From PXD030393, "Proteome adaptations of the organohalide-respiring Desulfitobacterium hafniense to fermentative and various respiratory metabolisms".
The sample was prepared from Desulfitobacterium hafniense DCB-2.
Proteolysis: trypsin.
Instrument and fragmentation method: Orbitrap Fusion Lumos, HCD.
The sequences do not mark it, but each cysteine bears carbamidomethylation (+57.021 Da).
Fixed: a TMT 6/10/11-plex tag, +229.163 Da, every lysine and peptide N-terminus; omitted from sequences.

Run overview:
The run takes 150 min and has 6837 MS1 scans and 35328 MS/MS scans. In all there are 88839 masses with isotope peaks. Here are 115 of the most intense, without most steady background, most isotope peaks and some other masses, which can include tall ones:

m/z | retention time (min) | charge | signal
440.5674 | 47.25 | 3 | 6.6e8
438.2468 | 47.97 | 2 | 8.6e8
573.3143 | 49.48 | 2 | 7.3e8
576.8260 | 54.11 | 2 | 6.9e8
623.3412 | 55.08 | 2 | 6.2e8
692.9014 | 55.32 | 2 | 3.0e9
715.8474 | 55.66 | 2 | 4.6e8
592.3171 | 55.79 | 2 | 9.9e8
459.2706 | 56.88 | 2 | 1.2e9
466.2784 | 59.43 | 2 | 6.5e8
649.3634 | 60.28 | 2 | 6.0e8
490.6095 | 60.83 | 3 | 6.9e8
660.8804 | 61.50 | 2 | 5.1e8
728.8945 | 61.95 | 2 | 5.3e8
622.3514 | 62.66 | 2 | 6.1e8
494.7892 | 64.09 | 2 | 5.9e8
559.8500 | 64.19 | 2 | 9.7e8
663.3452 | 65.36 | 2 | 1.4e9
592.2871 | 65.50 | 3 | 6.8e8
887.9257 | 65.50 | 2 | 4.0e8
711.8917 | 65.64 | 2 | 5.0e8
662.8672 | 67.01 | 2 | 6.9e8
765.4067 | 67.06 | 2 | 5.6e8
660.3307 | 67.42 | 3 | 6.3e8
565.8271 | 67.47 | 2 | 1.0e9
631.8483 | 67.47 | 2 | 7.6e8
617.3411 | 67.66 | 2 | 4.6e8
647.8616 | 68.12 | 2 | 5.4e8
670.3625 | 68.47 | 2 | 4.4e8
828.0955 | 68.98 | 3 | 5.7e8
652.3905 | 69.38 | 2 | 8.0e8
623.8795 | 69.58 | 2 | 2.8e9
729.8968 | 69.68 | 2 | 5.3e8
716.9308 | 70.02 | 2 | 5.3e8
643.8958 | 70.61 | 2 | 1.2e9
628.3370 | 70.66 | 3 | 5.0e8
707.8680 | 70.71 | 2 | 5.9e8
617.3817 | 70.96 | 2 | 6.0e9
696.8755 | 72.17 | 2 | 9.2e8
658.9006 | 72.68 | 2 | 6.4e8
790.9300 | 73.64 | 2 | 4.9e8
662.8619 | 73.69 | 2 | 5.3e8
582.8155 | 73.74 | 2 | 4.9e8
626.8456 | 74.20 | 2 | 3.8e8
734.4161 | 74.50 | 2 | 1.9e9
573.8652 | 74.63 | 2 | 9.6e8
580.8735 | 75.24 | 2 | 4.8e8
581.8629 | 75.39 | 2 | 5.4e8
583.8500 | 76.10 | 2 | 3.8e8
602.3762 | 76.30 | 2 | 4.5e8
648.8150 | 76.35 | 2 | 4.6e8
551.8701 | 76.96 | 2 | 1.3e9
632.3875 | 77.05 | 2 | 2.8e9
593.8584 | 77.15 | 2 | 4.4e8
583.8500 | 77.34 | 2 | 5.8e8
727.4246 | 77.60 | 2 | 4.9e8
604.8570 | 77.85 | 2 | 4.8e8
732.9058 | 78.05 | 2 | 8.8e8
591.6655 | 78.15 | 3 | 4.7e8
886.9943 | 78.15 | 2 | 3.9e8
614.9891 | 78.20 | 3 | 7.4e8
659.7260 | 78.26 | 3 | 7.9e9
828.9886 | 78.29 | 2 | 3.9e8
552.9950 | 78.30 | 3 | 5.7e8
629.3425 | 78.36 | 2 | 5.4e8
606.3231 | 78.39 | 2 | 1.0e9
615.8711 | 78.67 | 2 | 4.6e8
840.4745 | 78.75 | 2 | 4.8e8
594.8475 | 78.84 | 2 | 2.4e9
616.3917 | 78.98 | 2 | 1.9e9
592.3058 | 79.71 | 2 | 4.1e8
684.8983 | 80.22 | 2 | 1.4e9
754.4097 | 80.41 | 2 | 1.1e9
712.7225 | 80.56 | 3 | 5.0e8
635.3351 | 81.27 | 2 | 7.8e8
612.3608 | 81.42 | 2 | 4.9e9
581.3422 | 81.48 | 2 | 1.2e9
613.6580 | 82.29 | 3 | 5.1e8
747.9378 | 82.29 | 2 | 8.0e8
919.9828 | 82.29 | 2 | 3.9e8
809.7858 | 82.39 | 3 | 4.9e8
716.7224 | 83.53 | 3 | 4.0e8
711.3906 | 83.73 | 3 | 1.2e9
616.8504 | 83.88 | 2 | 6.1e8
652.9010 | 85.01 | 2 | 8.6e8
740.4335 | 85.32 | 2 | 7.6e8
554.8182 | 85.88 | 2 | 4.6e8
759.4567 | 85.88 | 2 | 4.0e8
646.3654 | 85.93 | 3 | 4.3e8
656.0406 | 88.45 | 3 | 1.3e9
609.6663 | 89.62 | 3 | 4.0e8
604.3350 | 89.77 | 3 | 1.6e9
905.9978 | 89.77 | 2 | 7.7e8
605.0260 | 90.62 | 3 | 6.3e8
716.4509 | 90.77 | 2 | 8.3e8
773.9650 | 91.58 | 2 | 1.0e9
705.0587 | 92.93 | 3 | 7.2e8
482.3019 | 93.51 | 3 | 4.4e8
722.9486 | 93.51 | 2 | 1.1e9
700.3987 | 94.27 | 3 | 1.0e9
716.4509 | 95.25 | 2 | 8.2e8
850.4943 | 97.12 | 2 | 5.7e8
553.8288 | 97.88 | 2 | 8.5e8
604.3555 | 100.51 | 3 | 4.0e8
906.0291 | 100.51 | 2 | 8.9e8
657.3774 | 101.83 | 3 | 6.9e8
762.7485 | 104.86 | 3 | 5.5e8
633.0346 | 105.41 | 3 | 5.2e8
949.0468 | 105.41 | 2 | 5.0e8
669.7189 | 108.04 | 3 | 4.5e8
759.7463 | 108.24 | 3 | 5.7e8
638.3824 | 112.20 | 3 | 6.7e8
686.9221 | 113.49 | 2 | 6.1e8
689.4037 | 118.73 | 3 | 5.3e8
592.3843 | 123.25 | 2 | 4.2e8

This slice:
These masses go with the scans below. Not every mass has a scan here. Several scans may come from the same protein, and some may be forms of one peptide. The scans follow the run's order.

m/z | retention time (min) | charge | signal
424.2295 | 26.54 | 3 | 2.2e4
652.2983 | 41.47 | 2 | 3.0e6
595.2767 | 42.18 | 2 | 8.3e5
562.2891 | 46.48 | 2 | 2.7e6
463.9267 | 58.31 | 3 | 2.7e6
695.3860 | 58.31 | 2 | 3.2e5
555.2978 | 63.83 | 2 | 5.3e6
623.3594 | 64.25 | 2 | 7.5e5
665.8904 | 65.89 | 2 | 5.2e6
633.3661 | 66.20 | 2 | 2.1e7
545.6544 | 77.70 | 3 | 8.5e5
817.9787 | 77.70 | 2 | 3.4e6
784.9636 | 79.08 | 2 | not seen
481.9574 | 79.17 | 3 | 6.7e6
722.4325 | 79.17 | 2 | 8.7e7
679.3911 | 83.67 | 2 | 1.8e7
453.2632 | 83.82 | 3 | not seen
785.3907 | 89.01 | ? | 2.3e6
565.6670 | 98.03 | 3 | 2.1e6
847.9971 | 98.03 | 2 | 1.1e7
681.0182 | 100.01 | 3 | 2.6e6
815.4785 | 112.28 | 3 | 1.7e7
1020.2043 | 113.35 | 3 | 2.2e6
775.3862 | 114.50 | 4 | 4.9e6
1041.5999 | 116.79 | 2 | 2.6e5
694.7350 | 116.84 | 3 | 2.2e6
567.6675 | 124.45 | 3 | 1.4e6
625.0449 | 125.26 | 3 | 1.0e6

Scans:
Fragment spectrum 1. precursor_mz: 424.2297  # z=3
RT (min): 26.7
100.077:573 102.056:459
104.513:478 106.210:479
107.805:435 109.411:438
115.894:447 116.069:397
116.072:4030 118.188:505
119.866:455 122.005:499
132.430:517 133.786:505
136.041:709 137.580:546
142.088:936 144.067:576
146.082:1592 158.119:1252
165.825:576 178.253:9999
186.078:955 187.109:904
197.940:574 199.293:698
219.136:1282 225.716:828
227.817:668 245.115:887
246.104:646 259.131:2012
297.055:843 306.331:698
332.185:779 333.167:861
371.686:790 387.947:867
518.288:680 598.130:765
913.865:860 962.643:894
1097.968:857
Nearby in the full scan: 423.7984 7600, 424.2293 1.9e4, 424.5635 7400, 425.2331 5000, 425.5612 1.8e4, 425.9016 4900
Match: unidentified

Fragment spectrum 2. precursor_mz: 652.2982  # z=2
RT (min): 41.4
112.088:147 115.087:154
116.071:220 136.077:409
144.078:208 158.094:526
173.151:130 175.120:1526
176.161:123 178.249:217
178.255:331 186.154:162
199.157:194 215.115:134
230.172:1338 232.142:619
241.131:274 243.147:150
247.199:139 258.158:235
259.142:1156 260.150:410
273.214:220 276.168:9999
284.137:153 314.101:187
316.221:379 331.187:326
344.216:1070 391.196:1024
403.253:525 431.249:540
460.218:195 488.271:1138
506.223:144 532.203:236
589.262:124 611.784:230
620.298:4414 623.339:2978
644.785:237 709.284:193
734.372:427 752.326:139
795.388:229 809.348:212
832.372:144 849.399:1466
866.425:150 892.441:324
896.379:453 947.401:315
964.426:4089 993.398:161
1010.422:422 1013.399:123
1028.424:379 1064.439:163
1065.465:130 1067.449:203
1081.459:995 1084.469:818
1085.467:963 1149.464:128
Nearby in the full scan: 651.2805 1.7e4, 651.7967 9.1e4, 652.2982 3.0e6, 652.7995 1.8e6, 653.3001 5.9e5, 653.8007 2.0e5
Match: NSGYM(+15.99)DDTR
Assignment confidence: near certain
Fragment assignments: {"y1": 175.12, "y2": 276.17, "y3": 391.20, "y4": 506.22, "b1": 344.22, "b2": 431.25, "b3": 488.27, "b7": 1028.42, "y1-NH3": 158.09, "y2-H2O": 258.16, "y2-NH3": 259.14, "y5-CH4SO": 589.26, "y6-CH4SO": 752.33, "y7-CH4SO": 809.35, "b5-CH4SO": 734.37, "b6-CH4SO": 849.40, "b6-NH3": 896.38, "b7-CH4SO": 964.43, "b7-H2O": 1010.42, "a1": 316.22, "a2": 403.25, "prec-CH4SO^2+": 620.30, "imm R-NH3": 112.09, "imm Y": 136.08, "intact tag": 230.17}

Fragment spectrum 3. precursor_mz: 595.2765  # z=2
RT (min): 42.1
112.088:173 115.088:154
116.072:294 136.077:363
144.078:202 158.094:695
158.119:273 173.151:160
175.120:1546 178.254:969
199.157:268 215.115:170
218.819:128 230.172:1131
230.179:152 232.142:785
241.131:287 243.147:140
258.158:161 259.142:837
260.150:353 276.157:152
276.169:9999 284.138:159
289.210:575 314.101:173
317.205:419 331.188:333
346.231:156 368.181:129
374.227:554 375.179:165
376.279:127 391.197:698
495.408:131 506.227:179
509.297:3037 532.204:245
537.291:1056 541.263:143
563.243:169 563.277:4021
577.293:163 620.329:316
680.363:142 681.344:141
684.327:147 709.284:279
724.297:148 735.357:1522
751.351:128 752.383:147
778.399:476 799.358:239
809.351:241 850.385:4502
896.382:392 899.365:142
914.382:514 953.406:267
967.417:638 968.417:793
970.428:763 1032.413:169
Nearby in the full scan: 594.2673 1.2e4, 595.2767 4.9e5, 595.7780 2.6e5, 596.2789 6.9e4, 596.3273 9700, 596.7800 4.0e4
Against scan 2, the neutral mass is about 114.04 Da lighter. Recurring here: that scan's y1, y2, y3 and y4. Shifted by that mass: that scan's b2 to 317.21 (b1 here), b3 to 374.23 (b2 here), b7 to 914.38 (b6 here).
Match: SGYM(+15.99)DDTR
Assignment confidence: near certain
Fragment assignments: {"y1": 175.12, "y2": 276.17, "y3": 391.20, "y4": 506.23, "b1": 317.21, "b2": 374.23, "b3": 537.29, "b4": 684.33, "b5": 799.36, "b6": 914.38, "y1-NH3": 158.09, "y2-H2O": 258.16, "y2-NH3": 259.14, "y7-CH4SO": 809.35, "b4-CH4SO": 620.33, "b5-CH4SO": 735.36, "b6-CH4SO": 850.39, "b6-H2O": 896.38, "a1": 289.21, "a2": 346.23, "a3": 509.30, "prec-CH4SO^2+": 563.28, "imm R-NH3": 112.09, "imm Y": 136.08, "intact tag": 230.17}

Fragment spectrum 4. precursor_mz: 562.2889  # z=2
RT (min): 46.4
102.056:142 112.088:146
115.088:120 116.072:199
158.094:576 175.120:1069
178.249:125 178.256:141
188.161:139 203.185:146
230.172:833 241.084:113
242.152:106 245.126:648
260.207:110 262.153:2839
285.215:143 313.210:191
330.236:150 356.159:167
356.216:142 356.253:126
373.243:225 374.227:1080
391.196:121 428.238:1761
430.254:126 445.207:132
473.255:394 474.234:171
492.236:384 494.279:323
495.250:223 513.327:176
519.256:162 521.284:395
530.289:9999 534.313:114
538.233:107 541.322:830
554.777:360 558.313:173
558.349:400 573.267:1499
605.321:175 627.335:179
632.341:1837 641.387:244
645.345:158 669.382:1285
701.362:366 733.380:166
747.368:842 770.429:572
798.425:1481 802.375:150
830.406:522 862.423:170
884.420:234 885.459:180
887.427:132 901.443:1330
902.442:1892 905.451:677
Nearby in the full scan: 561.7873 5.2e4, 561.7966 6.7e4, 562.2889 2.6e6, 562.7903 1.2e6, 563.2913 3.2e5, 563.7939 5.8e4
Match: M(+15.99)DLQESR
Assignment confidence: near certain
Fragment assignments: {"y1": 175.12, "y2": 262.15, "y3": 391.20, "y4": 519.26, "y5": 632.34, "y6": 747.37, "b2": 492.24, "b3": 605.32, "b4": 733.38, "b5": 862.42, "y1-NH3": 158.09, "y2-NH3": 245.13, "b2-CH4SO": 428.24, "b3-CH4SO": 541.32, "b4-CH4SO": 669.38, "b5-CH4SO": 798.43, "b6-CH4SO": 885.46, "prec-CH4SO^2+": 530.29, "imm E": 102.06, "imm R-NH3": 112.09, "intact tag": 230.17}

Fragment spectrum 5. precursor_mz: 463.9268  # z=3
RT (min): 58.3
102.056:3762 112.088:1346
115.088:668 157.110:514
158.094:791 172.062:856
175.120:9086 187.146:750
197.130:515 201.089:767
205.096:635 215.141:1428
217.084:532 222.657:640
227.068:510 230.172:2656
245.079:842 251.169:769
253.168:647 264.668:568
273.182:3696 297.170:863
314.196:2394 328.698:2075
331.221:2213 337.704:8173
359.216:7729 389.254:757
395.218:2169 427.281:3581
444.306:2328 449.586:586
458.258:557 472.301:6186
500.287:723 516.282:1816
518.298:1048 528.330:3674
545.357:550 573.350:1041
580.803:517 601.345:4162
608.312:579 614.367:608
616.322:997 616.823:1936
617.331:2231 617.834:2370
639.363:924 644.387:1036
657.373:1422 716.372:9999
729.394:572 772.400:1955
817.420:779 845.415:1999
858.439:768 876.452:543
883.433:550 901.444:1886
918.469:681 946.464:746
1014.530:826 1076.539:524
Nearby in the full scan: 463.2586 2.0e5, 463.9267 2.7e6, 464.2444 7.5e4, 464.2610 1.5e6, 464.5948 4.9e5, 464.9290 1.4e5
Match: EIEDETLRR
Assignment confidence: near certain
Fragment assignments: {"y1": 175.12, "y2": 331.22, "y3": 444.31, "y3^2+": 222.66, "y4": 545.36, "y4^2+": 273.18, "y5^2+": 337.70, "y6^2+": 395.22, "y7": 918.47, "y8^2+": 516.28, "b1": 359.22, "b2": 472.30, "b3": 601.35, "b4": 716.37, "b5": 845.42, "b6": 946.46, "y1-H2O": 157.11, "y1-NH3": 158.09, "y2-NH3": 314.20, "y3-NH3": 427.28, "y4-NH3": 528.33, "y4-NH3^2+": 264.67, "y5-NH3": 657.37, "y5-H2O^2+": 328.70, "y6-NH3": 772.40, "y7-NH3": 901.44, "y8-NH3": 1014.53, "a3": 573.35, "a5": 817.42, "int TL-CO": 187.15, "int TL-H2O": 197.13, "int TL": 215.14, "int ED-CO": 217.08, "int ED-H2O": 227.07, "int ED": 245.08, "int ETLR": 500.29, "imm E": 102.06, "imm R-NH3": 112.09, "intact tag": 230.17}

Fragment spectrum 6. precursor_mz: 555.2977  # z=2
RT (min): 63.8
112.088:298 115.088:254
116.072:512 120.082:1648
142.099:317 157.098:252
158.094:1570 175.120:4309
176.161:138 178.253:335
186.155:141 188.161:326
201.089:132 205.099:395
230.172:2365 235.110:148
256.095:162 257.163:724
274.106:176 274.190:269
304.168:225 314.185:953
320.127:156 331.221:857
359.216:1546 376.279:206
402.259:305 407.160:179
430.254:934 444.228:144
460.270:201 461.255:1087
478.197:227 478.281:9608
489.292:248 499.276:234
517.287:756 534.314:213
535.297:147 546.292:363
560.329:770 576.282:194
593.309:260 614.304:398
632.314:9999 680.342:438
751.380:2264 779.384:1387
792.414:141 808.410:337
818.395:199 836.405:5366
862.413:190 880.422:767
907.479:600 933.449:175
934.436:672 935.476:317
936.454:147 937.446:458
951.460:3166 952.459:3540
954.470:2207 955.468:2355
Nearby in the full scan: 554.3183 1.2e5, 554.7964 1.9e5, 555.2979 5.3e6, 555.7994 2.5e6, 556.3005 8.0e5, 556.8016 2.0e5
Match: EASDFGVR
Assignment confidence: near certain
Fragment assignments: {"y1": 175.12, "y2": 274.19, "y4": 478.28, "y5": 593.31, "y6": 680.34, "y7": 751.38, "b1": 359.22, "b2": 430.25, "b3": 517.29, "b4": 632.31, "b5": 779.38, "b6": 836.41, "b7": 935.48, "y1-NH3": 158.09, "y2-NH3": 257.16, "y3-NH3": 314.19, "y4-H2O": 460.27, "y4-NH3": 461.26, "y5-NH3": 576.28, "b3-H2O": 499.28, "b4-H2O": 614.30, "b6-H2O": 818.40, "a1": 331.22, "a2": 402.26, "a3": 489.29, "a6": 808.41, "a7": 907.48, "prec-H2O^2+": 546.29, "int GV": 157.10, "int FG": 205.10, "int ASD-H2O": 256.10, "int ASD": 274.11, "int FGV": 304.17, "int DFG": 320.13, "int SDFG": 407.16, "imm R-NH3": 112.09, "imm F": 120.08, "intact tag": 230.17}

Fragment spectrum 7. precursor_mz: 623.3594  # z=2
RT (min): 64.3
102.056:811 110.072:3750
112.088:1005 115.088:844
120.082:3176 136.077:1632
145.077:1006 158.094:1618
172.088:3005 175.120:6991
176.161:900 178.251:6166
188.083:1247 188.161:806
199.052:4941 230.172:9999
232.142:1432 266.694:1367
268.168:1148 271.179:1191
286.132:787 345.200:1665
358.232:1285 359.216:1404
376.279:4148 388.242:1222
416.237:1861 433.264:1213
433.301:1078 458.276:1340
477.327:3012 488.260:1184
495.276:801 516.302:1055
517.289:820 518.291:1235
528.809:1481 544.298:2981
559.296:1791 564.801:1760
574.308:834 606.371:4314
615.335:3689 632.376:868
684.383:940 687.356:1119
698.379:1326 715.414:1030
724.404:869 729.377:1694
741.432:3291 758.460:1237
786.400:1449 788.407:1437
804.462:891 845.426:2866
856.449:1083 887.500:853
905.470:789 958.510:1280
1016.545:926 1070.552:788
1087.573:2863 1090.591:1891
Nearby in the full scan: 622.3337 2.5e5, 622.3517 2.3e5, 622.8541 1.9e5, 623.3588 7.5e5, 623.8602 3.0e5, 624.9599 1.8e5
Match: EEAQTGILR
Assignment confidence: near certain
Fragment assignments: {"y1": 175.12, "y7": 758.46, "y8": 887.50, "b1": 359.22, "b2": 488.26, "b3": 559.30, "b4": 687.36, "b5": 788.41, "b6": 845.43, "b7": 958.51, "y1-NH3": 158.09, "y2-NH3": 271.18, "y7-NH3": 741.43, "imm E": 102.06, "imm R-NH3": 112.09, "intact tag": 230.17}

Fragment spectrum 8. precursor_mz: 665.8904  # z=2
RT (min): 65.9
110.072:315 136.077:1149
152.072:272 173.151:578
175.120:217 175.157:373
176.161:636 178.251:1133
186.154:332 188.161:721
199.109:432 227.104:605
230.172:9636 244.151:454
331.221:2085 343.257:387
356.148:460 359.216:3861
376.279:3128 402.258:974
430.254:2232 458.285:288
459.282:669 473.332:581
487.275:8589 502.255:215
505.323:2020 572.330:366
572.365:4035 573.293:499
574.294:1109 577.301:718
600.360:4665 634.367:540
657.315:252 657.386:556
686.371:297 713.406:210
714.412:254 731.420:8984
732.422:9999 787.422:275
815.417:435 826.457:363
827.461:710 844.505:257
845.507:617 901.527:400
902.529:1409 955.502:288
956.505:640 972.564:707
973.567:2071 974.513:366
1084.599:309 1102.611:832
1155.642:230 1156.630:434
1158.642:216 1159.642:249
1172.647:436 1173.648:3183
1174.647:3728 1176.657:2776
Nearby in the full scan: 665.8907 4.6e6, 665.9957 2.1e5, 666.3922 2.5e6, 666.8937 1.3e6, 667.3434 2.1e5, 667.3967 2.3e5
Match: EAGIPEEK
Assignment confidence: near certain
Fragment assignments: {"y1": 376.28, "y2": 505.32, "y3": 634.37, "y4": 731.42, "y5": 844.51, "y6": 901.53, "y7": 972.56, "b1": 359.22, "b2": 430.25, "b3": 487.28, "b4": 600.36, "b6": 826.46, "b7": 955.50, "y4-H2O": 713.41, "a1": 331.22, "a2": 402.26, "a3": 459.28, "a4": 572.37, "int PE-CO": 199.11, "int PE": 227.10, "int PEE": 356.15, "intact tag": 230.17}

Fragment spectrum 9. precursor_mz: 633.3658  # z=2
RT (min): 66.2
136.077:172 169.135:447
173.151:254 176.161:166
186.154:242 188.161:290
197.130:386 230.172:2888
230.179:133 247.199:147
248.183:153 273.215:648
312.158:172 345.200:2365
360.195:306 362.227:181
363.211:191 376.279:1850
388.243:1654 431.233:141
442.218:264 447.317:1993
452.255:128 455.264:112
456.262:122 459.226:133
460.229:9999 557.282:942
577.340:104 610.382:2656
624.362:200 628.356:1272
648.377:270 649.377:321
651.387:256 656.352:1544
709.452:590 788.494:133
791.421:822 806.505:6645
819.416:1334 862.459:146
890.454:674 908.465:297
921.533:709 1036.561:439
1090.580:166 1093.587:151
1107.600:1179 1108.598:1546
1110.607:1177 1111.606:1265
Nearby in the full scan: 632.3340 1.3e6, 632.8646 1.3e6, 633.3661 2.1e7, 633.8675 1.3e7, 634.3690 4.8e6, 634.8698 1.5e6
Match: DDPVYAK
Assignment confidence: near certain
Fragment assignments: {"y1": 376.28, "y2": 447.32, "y3": 610.38, "y4": 709.45, "y5": 806.51, "y6": 921.53, "b1": 345.20, "b2": 460.23, "b3": 557.28, "b4": 656.35, "b5": 819.42, "b6": 890.45, "b2-H2O": 442.22, "a4": 628.36, "a5": 791.42, "a6": 862.46, "prec-H2O^2+": 624.36, "int PV-CO": 169.14, "int PV": 197.13, "int DPV": 312.16, "int PVY": 360.20, "int PVYA": 431.23, "imm Y": 136.08, "intact tag": 230.17}

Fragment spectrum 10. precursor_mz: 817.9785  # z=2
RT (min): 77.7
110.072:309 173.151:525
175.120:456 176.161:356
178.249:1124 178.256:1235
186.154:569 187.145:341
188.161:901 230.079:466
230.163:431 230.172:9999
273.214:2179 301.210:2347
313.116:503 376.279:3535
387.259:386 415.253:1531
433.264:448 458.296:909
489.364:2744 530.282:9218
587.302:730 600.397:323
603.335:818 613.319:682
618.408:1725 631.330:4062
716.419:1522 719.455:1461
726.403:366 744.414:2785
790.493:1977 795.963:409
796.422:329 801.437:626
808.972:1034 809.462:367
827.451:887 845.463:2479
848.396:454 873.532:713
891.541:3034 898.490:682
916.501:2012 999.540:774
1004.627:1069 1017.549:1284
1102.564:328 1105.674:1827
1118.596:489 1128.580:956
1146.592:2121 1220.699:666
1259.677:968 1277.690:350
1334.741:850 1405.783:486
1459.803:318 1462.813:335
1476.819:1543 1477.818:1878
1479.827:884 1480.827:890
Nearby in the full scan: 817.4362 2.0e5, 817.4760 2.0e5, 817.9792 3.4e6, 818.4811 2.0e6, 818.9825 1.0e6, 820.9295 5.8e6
Match: ANDTITATELK
Assignment confidence: near certain
Fragment assignments: {"y1": 376.28, "y2": 489.36, "y3": 618.41, "y4": 719.46, "y5": 790.49, "y6": 891.54, "y7": 1004.63, "y8": 1105.67, "y9": 1220.70, "y10": 1334.74, "b1": 301.21, "b2": 415.25, "b3": 530.28, "b4": 631.33, "b5": 744.41, "b6": 845.46, "b7": 916.50, "b8": 1017.55, "b9": 1146.59, "b10": 1259.68, "y3-H2O": 600.40, "y6-H2O": 873.53, "b4-H2O": 613.32, "b5-H2O": 726.40, "b6-H2O": 827.45, "b7-H2O": 898.49, "b8-H2O": 999.54, "b9-H2O": 1128.58, "a1": 273.21, "a2": 387.26, "a4": 603.34, "a5": 716.42, "a9": 1118.60, "prec-H2O^2+": 808.97, "prec-NH3^2+": 809.46, "int ND": 230.08, "intact tag": 230.17}

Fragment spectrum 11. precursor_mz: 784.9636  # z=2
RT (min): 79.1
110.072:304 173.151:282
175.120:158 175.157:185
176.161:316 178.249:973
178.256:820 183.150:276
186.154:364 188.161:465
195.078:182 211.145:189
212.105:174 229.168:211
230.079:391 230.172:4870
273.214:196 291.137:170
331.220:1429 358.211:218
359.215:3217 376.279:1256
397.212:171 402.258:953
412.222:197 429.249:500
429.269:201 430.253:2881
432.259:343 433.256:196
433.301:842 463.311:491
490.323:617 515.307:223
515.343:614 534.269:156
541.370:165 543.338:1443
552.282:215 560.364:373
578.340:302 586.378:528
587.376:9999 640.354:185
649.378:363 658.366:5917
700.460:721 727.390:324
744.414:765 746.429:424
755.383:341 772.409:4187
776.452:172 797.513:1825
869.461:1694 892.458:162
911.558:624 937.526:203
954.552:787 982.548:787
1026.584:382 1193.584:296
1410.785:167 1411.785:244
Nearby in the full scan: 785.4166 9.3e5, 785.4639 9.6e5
Match: EALDNPLPGGK
Assignment confidence: near certain
Fragment assignments: {"y1": 376.28, "y2": 433.30, "y3": 490.32, "y4": 587.38, "y5": 700.46, "y6": 797.51, "y7": 911.56, "y8": 1026.58, "b1": 359.22, "b2": 430.25, "b3": 543.34, "b4": 658.37, "b5": 772.41, "b6": 869.46, "b7": 982.55, "b4-H2O": 640.35, "b5-NH3": 755.38, "a1": 331.22, "a2": 402.26, "a3": 515.34, "a5": 744.41, "a7": 954.55, "prec-NH3^2+": 776.45, "int PL-CO": 183.15, "int PL": 211.15, "int NP": 212.11, "int DN": 230.08, "intact tag": 230.17}

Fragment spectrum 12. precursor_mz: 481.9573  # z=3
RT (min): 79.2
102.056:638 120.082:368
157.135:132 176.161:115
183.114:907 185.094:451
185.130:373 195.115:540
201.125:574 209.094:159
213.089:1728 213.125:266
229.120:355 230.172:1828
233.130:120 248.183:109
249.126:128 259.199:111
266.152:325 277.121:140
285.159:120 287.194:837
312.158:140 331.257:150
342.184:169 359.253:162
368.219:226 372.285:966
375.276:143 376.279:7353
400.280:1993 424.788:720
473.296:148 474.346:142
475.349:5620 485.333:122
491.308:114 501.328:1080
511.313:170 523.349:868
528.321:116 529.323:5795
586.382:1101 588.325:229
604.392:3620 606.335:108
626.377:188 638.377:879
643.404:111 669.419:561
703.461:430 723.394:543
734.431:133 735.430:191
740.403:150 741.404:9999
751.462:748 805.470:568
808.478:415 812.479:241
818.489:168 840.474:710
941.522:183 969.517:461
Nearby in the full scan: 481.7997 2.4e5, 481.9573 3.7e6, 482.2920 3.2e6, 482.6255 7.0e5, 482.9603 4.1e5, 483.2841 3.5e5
Match: GIEPDVEVK
Assignment confidence: near certain
Fragment assignments: {"y1": 376.28, "y2": 475.35, "y3": 604.39, "y4": 703.46, "y5": 818.49, "b1": 287.19, "b2": 400.28, "b3": 529.32, "b4": 626.38, "b5": 741.40, "b6": 840.47, "b7": 969.52, "y1-NH3": 359.25, "y3-H2O": 586.38, "b3-H2O": 511.31, "b5-H2O": 723.39, "a1": 259.20, "a2": 372.29, "a3": 501.33, "a6": 812.48, "a7": 941.52, "int PD-CO": 185.09, "int VE-CO": 201.13, "int PD": 213.09, "int VE": 229.12, "int PDV": 312.16, "imm E": 102.06, "intact tag": 230.17}

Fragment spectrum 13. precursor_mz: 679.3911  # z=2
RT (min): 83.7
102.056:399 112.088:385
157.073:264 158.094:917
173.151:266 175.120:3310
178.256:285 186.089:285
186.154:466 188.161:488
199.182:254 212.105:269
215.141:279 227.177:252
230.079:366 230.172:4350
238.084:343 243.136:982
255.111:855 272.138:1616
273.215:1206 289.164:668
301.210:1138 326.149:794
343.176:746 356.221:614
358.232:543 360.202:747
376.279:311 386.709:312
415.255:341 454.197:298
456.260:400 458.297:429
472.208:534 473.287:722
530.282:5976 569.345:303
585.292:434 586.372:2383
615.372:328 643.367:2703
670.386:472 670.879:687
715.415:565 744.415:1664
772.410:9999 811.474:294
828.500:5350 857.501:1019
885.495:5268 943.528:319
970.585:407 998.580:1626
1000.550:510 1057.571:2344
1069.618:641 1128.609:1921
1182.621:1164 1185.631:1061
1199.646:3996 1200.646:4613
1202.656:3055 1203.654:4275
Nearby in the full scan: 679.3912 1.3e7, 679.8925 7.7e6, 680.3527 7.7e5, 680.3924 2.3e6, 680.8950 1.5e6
Match: AGGDLELLANR
Assignment confidence: near certain
Fragment assignments: {"y1": 175.12, "y2": 289.16, "y3": 360.20, "y4": 473.29, "y5": 586.37, "y6": 715.42, "y7": 828.50, "y8": 943.53, "y9": 1000.55, "y10": 1057.57, "b1": 301.21, "b2": 358.23, "b3": 415.26, "b4": 530.28, "b5": 643.37, "b6": 772.41, "b7": 885.50, "b8": 998.58, "b9": 1069.62, "y1-NH3": 158.09, "y2-NH3": 272.14, "y3-NH3": 343.18, "y4-NH3": 456.26, "y5-NH3": 569.35, "y7-NH3": 811.47, "a1": 273.22, "a5": 615.37, "a6": 744.42, "a7": 857.50, "a8": 970.59, "prec-H2O^2+": 670.39, "prec-NH3^2+": 670.88, "int AN": 186.09, "int LL-CO": 199.18, "int LE-CO": 215.14, "int LL": 227.18, "int GGD": 230.08, "int LE": 243.14, "int LEL": 356.22, "imm E": 102.06, "imm R-NH3": 112.09, "intact tag": 230.17}

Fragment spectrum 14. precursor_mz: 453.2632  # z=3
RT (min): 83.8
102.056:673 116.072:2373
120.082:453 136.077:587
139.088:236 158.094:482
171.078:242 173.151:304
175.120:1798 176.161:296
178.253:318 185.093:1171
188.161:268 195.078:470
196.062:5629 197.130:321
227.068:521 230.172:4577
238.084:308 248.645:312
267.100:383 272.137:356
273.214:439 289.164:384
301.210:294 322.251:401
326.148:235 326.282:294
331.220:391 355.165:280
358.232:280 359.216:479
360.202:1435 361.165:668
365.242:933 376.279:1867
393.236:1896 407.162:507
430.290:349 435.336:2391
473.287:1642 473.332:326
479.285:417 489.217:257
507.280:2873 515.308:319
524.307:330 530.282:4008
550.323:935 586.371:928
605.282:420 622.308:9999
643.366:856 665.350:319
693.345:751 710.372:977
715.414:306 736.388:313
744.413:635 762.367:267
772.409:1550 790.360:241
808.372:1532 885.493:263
The same neutral mass as scan 13, at another charge and at about the same time. Recurring here: that scan's b6, b7, y1, y2, y3, y4, y5 and y6.
Match: AGGDLELLANR
Assignment confidence: near certain
Fragment assignments: {"y1": 175.12, "y2": 289.16, "y3": 360.20, "y4": 473.29, "y5": 586.37, "y6": 715.41, "b1": 301.21, "b2": 358.23, "b4": 530.28, "b5": 643.37, "b6": 772.41, "b7": 885.49, "y1-NH3": 158.09, "y2-NH3": 272.14, "a1": 273.21, "a6": 744.41, "imm E": 102.06, "intact tag": 230.17}

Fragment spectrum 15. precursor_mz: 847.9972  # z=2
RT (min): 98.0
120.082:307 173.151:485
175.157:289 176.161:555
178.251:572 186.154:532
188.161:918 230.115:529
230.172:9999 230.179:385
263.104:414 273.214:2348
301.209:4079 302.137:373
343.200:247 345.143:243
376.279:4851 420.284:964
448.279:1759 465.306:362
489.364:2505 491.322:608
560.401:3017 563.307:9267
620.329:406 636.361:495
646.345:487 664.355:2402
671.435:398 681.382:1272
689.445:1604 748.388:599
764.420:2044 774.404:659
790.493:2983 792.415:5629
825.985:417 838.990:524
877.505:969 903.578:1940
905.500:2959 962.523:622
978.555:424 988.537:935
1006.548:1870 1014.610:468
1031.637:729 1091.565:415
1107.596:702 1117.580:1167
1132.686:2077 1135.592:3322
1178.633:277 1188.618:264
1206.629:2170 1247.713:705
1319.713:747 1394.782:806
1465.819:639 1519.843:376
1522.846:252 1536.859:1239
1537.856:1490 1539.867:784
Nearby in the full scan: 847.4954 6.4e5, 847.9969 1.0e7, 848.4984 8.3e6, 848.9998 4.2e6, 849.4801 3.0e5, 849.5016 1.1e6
Match: AFDTQLTEALK
Assignment confidence: near certain
Fragment assignments: {"y1": 376.28, "y2": 489.36, "y3": 560.40, "y4": 689.45, "y5": 790.49, "y6": 903.58, "y7": 1031.64, "y8": 1132.69, "y9": 1247.71, "y10": 1394.78, "b1": 301.21, "b2": 448.28, "b3": 563.31, "b4": 664.36, "b5": 792.42, "b6": 905.50, "b7": 1006.55, "b8": 1135.59, "b9": 1206.63, "b10": 1319.71, "y4-H2O": 671.44, "y7-NH3": 1014.61, "b4-H2O": 646.35, "b5-H2O": 774.40, "b7-H2O": 988.54, "b8-H2O": 1117.58, "b9-H2O": 1188.62, "a1": 273.21, "a2": 420.28, "a4": 636.36, "a5": 764.42, "a6": 877.51, "a7": 978.56, "a8": 1107.60, "a9": 1178.63, "prec-H2O^2+": 838.99, "int TQ": 230.12, "int FD": 263.10, "int TEA": 302.14, "int TQL": 343.20, "int DTQ": 345.14, "imm F": 120.08, "intact tag": 230.17}

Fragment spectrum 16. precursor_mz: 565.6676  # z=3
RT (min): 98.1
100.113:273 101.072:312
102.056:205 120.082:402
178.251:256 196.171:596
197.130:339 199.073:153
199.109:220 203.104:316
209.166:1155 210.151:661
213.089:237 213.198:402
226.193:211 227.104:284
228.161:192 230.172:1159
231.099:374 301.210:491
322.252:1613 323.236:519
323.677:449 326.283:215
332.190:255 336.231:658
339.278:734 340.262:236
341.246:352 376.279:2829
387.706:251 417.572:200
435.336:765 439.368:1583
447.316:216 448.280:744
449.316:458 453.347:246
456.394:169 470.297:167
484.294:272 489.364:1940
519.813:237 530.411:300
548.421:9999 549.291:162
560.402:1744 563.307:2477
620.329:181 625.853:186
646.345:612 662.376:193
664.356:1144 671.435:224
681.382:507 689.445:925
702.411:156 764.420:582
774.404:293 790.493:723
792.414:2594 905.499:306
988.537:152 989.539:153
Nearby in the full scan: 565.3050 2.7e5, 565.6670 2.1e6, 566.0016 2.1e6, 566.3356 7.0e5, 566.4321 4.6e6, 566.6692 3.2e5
The same neutral mass as scan 15, at another charge and at about the same time. Shared peaks include that scan's b4, b5, b6, y1, y2, y3, y4 and y5.
Match: AFDTQLTEALK
Assignment confidence: near certain
Fragment assignments: {"y1": 376.28, "y2": 489.36, "y3": 560.40, "y4": 689.45, "y5": 790.49, "b1": 301.21, "b2": 448.28, "b3": 563.31, "b4": 664.36, "b5": 792.41, "b6": 905.50, "y4-H2O": 671.44, "b4-H2O": 646.35, "b5-H2O": 774.40, "b7-H2O": 988.54, "a5": 764.42, "imm Q": 101.07, "imm E": 102.06, "imm F": 120.08, "intact tag": 230.17, "b7-H2O iso1": 989.54}

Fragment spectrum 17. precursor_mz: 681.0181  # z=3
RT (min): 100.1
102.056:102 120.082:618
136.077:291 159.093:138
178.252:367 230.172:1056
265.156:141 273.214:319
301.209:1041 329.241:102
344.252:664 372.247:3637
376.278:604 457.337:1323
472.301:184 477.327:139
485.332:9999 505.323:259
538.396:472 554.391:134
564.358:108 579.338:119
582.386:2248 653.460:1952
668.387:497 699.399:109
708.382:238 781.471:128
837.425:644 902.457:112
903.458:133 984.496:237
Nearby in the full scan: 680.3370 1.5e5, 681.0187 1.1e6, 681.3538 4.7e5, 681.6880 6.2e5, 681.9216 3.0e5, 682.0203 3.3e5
Match: VSYEEFM(+15.99)EIYEK
Assignment confidence: very likely
Fragment assignments: {"y1": 376.28, "y2": 505.32, "y3": 668.39, "y4": 781.47, "b1": 329.24, "b3": 579.34, "b4": 708.38, "b5": 837.43, "b6": 984.50, "imm E": 102.06, "imm F": 120.08, "imm Y": 136.08, "intact tag": 230.17}

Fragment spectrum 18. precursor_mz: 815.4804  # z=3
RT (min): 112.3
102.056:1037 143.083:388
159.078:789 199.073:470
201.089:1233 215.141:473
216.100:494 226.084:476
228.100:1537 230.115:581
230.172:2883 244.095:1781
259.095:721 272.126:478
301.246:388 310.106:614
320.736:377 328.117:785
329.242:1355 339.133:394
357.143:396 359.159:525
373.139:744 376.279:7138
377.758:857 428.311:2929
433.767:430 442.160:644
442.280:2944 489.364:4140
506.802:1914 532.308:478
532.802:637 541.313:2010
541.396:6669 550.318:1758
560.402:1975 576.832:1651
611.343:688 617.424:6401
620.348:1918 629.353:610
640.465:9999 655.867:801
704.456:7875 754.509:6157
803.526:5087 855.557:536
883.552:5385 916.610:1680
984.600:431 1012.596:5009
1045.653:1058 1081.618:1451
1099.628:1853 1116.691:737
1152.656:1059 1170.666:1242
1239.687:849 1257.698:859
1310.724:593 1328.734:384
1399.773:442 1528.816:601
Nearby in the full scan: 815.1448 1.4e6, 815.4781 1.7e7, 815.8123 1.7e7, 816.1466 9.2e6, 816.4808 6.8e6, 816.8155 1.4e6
Match: VVLVNEESASAAEIVSGAIK
Assignment confidence: near certain
Fragment assignments: {"y1": 376.28, "y2": 489.36, "y3": 560.40, "y4": 617.42, "y5": 704.46, "y6": 803.53, "y7": 916.61, "y8": 1045.65, "y9": 1116.69, "b1": 329.24, "b2": 428.31, "b3": 541.40, "b4": 640.47, "b5": 754.51, "b6": 883.55, "b7": 1012.60, "b8": 1099.63, "b9": 1170.67, "b10": 1257.70, "b11": 1328.73, "b12": 1399.77, "b13": 1528.82, "b8-H2O": 1081.62, "b9-H2O": 1152.66, "b10-H2O": 1239.69, "b11-H2O": 1310.72, "a1": 301.25, "a6": 855.56, "a7": 984.60, "int AA": 143.08, "int SA": 159.08, "int AE": 201.09, "int SGA": 216.10, "int NE-H2O": 226.08, "int ASA": 230.12, "int NE": 244.10, "int EE": 259.10, "int AAE": 272.13, "int SAAE": 359.16, "int NEE": 373.14, "imm E": 102.06, "intact tag": 230.17}

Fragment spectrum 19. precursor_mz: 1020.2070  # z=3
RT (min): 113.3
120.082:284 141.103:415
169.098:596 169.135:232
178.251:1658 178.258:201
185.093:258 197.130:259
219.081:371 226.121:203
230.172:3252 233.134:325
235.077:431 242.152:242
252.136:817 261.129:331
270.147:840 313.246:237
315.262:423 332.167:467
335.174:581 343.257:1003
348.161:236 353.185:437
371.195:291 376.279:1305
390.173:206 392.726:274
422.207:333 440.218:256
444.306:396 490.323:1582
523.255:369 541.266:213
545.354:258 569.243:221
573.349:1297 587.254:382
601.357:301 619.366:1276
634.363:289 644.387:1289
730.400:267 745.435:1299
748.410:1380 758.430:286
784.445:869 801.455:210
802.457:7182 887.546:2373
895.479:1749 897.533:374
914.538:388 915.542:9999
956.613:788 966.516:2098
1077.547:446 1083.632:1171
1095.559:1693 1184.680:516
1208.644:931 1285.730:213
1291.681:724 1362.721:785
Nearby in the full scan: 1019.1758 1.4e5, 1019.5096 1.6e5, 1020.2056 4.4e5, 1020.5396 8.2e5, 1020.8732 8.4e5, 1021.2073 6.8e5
Match: ITEATGIPATTSM(+15.99)LAM(+15.99)LEAFEENK
Assignment confidence: near certain
Fragment assignments: {"y1": 376.28, "y2": 490.32, "y3": 619.37, "y4": 748.41, "y5": 895.48, "y6": 966.52, "y7": 1095.56, "y8": 1208.64, "b1": 343.26, "b2": 444.31, "b3": 573.35, "b4": 644.39, "b5": 745.44, "b6": 802.46, "b7": 915.54, "b9": 1083.63, "b10": 1184.68, "b11": 1285.73, "y3-H2O": 601.36, "y4-H2O": 730.40, "y7-H2O": 1077.55, "y9-CH4SO": 1291.68, "y10-CH4SO": 1362.72, "b6-H2O": 784.45, "b7-H2O": 897.53, "a1": 315.26, "a3": 545.35, "a7": 887.55, "int PA-CO": 141.10, "int PA": 169.10, "int AM(+15.99)": 219.08, "int M(+15.99)L-CO": 233.13, "int SM(+15.99)": 235.08, "int PAT-H2O": 252.14, "int M(+15.99)L": 261.13, "int PAT": 270.15, "int M(+15.99)LA": 332.17, "int SM(+15.99)L": 348.16, "int PATT": 371.20, "int M(+15.99)LE": 390.17, "imm F": 120.08, "intact tag": 230.17}

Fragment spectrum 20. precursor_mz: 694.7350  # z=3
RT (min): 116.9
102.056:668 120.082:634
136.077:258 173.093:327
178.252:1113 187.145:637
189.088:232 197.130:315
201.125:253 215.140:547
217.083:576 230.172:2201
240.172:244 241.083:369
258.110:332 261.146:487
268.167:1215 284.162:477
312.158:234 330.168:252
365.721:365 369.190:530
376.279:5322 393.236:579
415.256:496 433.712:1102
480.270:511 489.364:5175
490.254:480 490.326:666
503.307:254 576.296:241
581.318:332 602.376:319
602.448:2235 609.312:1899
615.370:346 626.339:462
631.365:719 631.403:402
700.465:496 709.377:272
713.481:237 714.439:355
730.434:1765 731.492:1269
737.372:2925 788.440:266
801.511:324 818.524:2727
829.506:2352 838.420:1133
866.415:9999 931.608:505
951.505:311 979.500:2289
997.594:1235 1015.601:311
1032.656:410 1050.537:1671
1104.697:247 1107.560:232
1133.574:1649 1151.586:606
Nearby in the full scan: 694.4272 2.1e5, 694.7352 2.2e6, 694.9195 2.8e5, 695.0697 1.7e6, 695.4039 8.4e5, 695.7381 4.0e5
Match: YSEQEIATLSEILK
Assignment confidence: near certain
Fragment assignments: {"y1": 376.28, "y2": 489.36, "y3": 602.45, "y4": 731.49, "y5": 818.52, "y6": 931.61, "y7": 1032.66, "b1": 393.24, "b2": 480.27, "b3": 609.31, "b4": 737.37, "b5": 866.42, "b6": 979.50, "b7": 1050.54, "b8": 1151.59, "y4-H2O": 713.48, "b8-H2O": 1133.57, "a3": 581.32, "a4": 709.38, "a5": 838.42, "a6": 951.51, "int AT": 173.09, "int TL-CO": 187.15, "int SE-CO": 189.09, "int TL-H2O": 197.13, "int LS": 201.13, "int TL": 215.14, "int SE": 217.08, "int EQ": 258.11, "int LSE-H2O": 312.16, "int LSE": 330.17, "imm E": 102.06, "imm Y": 136.08, "intact tag": 230.17}

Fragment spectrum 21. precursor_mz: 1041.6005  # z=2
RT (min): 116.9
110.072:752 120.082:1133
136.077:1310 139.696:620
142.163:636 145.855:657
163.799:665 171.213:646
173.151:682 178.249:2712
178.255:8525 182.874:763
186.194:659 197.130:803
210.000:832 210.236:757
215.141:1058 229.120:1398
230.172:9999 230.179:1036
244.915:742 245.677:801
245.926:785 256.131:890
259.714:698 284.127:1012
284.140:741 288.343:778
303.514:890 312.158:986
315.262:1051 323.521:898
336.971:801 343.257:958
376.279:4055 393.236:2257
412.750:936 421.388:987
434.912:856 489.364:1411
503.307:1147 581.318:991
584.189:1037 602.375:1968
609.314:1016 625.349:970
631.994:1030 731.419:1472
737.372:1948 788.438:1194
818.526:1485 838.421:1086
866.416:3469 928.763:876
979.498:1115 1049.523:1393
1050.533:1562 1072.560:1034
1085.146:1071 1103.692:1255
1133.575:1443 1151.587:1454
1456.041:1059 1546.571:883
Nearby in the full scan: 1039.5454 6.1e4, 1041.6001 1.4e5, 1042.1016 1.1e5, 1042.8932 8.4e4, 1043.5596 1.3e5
Same neutral mass as scan 20, in a different charge state and at about the same time. Recurring here: that scan's b4, b5, b6, b7, b8, y1, y2 and y5.
Match: YSEQEIATLSEILK
Assignment confidence: near certain
Fragment assignments: {"y1": 376.28, "y2": 489.36, "y5": 818.53, "y8": 1103.69, "b1": 393.24, "b3": 609.31, "b4": 737.37, "b5": 866.42, "b6": 979.50, "b7": 1050.53, "b8": 1151.59, "b8-H2O": 1133.58, "a3": 581.32, "a5": 838.42, "imm Y": 136.08, "intact tag": 230.17}

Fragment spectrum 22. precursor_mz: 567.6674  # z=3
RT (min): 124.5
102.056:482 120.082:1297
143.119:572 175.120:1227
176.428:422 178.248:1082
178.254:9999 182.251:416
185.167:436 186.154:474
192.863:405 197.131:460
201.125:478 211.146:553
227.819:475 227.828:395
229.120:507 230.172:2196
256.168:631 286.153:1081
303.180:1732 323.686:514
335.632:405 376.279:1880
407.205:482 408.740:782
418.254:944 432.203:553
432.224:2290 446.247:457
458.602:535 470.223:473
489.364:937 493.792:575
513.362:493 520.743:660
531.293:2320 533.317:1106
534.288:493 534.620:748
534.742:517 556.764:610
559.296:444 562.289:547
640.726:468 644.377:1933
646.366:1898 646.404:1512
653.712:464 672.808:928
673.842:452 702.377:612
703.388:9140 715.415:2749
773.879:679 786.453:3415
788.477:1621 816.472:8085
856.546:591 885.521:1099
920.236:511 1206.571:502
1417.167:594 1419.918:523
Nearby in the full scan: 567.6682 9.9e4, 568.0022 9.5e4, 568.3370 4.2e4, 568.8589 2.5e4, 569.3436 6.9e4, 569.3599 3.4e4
Match: STIDGLVAALVEGAR
Assignment confidence: near certain
Fragment assignments: {"y1": 175.12, "y3": 303.18, "y4": 432.22, "y5": 531.29, "y6": 644.38, "y7": 715.42, "y8": 786.45, "y9": 885.52, "b2": 418.25, "b4": 646.37, "b5": 703.39, "b6": 816.47, "y3-NH3": 286.15, "a6": 788.48, "int ID-CO": 201.13, "int ID": 229.12, "int AAL": 256.17, "imm E": 102.06, "intact tag": 230.17}

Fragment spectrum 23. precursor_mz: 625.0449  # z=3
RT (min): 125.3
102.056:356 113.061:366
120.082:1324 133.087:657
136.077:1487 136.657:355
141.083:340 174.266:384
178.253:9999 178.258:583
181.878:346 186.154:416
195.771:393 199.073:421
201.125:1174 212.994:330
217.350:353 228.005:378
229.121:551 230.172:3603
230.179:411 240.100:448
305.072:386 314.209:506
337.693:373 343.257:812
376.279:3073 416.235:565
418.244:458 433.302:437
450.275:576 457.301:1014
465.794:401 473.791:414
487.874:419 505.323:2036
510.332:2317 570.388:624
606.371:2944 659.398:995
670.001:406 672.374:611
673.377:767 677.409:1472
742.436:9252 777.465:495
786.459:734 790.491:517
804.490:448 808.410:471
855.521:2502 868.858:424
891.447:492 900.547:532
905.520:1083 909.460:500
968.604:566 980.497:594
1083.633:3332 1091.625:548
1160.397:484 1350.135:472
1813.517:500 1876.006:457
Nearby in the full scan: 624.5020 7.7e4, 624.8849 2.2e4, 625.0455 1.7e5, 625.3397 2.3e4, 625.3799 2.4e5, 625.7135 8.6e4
Match: INIGDILDLATEK
Assignment confidence: near certain
Fragment assignments: {"y1": 376.28, "y2": 505.32, "y3": 606.37, "y4": 677.41, "y5": 790.49, "y6": 905.52, "b1": 343.26, "b2": 457.30, "b3": 570.39, "b5": 742.44, "b6": 855.52, "b7": 968.60, "b8": 1083.63, "y4-H2O": 659.40, "int DI-CO": 201.13, "int DI": 229.12, "imm E": 102.06, "intact tag": 230.17}

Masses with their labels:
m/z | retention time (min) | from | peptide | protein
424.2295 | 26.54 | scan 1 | unknown | -
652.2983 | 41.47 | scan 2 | NSGYM(+15.99)DDTR | Cysteine-rich domain-containing protein (B8G1M5)
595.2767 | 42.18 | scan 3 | SGYM(+15.99)DDTR | Cysteine-rich domain-containing protein (B8G1M5)
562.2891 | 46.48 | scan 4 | M(+15.99)DLQESR | Carboxyl-terminal protease (B8FYY2)
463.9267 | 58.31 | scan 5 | EIEDETLRR | DNA topoisomerase (B8G1K2)
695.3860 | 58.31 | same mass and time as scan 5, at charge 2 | EIEDETLRR | DNA topoisomerase (B8G1K2)
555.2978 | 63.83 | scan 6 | EASDFGVR | Amidohydrolase (B8FYP1)
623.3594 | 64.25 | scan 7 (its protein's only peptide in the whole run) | EEAQTGILR | Extracellular solute-binding protein family 1 (B8FYW6) (rests on one peptide)
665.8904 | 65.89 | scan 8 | EAGIPEEK | Amidohydrolase (B8FYP1)
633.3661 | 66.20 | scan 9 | DDPVYAK | Cysteine-rich domain-containing protein (B8G1M5)
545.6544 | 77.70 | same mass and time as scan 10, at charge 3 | ANDTITATELK | Prevent-host-death family protein (B8FT50)
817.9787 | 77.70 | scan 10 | ANDTITATELK | Prevent-host-death family protein (B8FT50)
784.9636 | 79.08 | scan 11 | EALDNPLPGGK | DNA topoisomerase (B8G1K2)
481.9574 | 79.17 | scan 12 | GIEPDVEVK | Carboxyl-terminal protease (B8FYY2)
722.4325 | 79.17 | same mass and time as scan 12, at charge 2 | GIEPDVEVK | Carboxyl-terminal protease (B8FYY2)
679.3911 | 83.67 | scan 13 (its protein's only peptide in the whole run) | AGGDLELLANR | Branched-chain amino acid transport system carrier protein (B8FSU0) (rests on one peptide)
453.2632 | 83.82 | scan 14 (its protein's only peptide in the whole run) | AGGDLELLANR | Branched-chain amino acid transport system carrier protein (B8FSU0) (rests on one peptide)
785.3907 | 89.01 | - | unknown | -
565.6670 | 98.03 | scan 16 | AFDTQLTEALK | Carboxyl-terminal protease (B8FYY2)
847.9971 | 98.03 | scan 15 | AFDTQLTEALK | Carboxyl-terminal protease (B8FYY2)
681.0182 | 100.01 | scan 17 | VSYEEFM(+15.99)EIYEK | Prevent-host-death family protein (B8FT50)
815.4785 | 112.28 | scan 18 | VVLVNEESASAAEIVSGAIK | Carboxyl-terminal protease (B8FYY2)
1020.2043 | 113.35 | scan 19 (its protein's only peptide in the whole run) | ITEATGIPATTSM(+15.99)LAM(+15.99)LEAFEENK | Asp/Glu/hydantoin racemase (B8G0V0) (rests on one peptide)
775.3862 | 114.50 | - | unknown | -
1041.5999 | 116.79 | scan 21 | YSEQEIATLSEILK | Amidohydrolase (B8FYP1)
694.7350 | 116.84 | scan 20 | YSEQEIATLSEILK | Amidohydrolase (B8FYP1)
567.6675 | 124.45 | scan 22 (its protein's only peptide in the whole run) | STIDGLVAALVEGAR | uroporphyrinogen-III C-methyltransferase (B8FVX9) (rests on one peptide)
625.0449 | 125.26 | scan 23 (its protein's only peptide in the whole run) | INIGDILDLATEK | Cupin 2 conserved barrel domain protein (B8FPD2) (rests on one peptide)

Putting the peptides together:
- Scans 2, 3 and 9: 3 peptides of Cysteine-rich domain-containing protein (Dhaf_3259, B8G1M5). These scans cover residues 48-56 and 93-99 of its 240 residues.
- Scans 4, 12, 15, 16 and 18: 4 peptides of Carboxyl-terminal protease (Dhaf_4739, B8FYY2). These scans cover residues 1-7, 287-306, 355-363 and 378-388 of its 395 residues.
- Scans 5 and 11: 2 peptides of DNA topoisomerase (Dhaf_3236, B8G1K2). These scans cover residues 372-382 and 515-523 of its 777 residues.
- Scans 6, 8, 20 and 21: 3 peptides of Amidohydrolase (Dhaf_2941, B8FYP1). These scans cover residues 293-306, 314-321 and 348-355 of its 390 residues.
- Scans 10 and 17: 2 peptides of Prevent-host-death family protein (Dhaf_4056, B8FT50). These scans cover residues 12-22 and 78-89 of its 257 residues.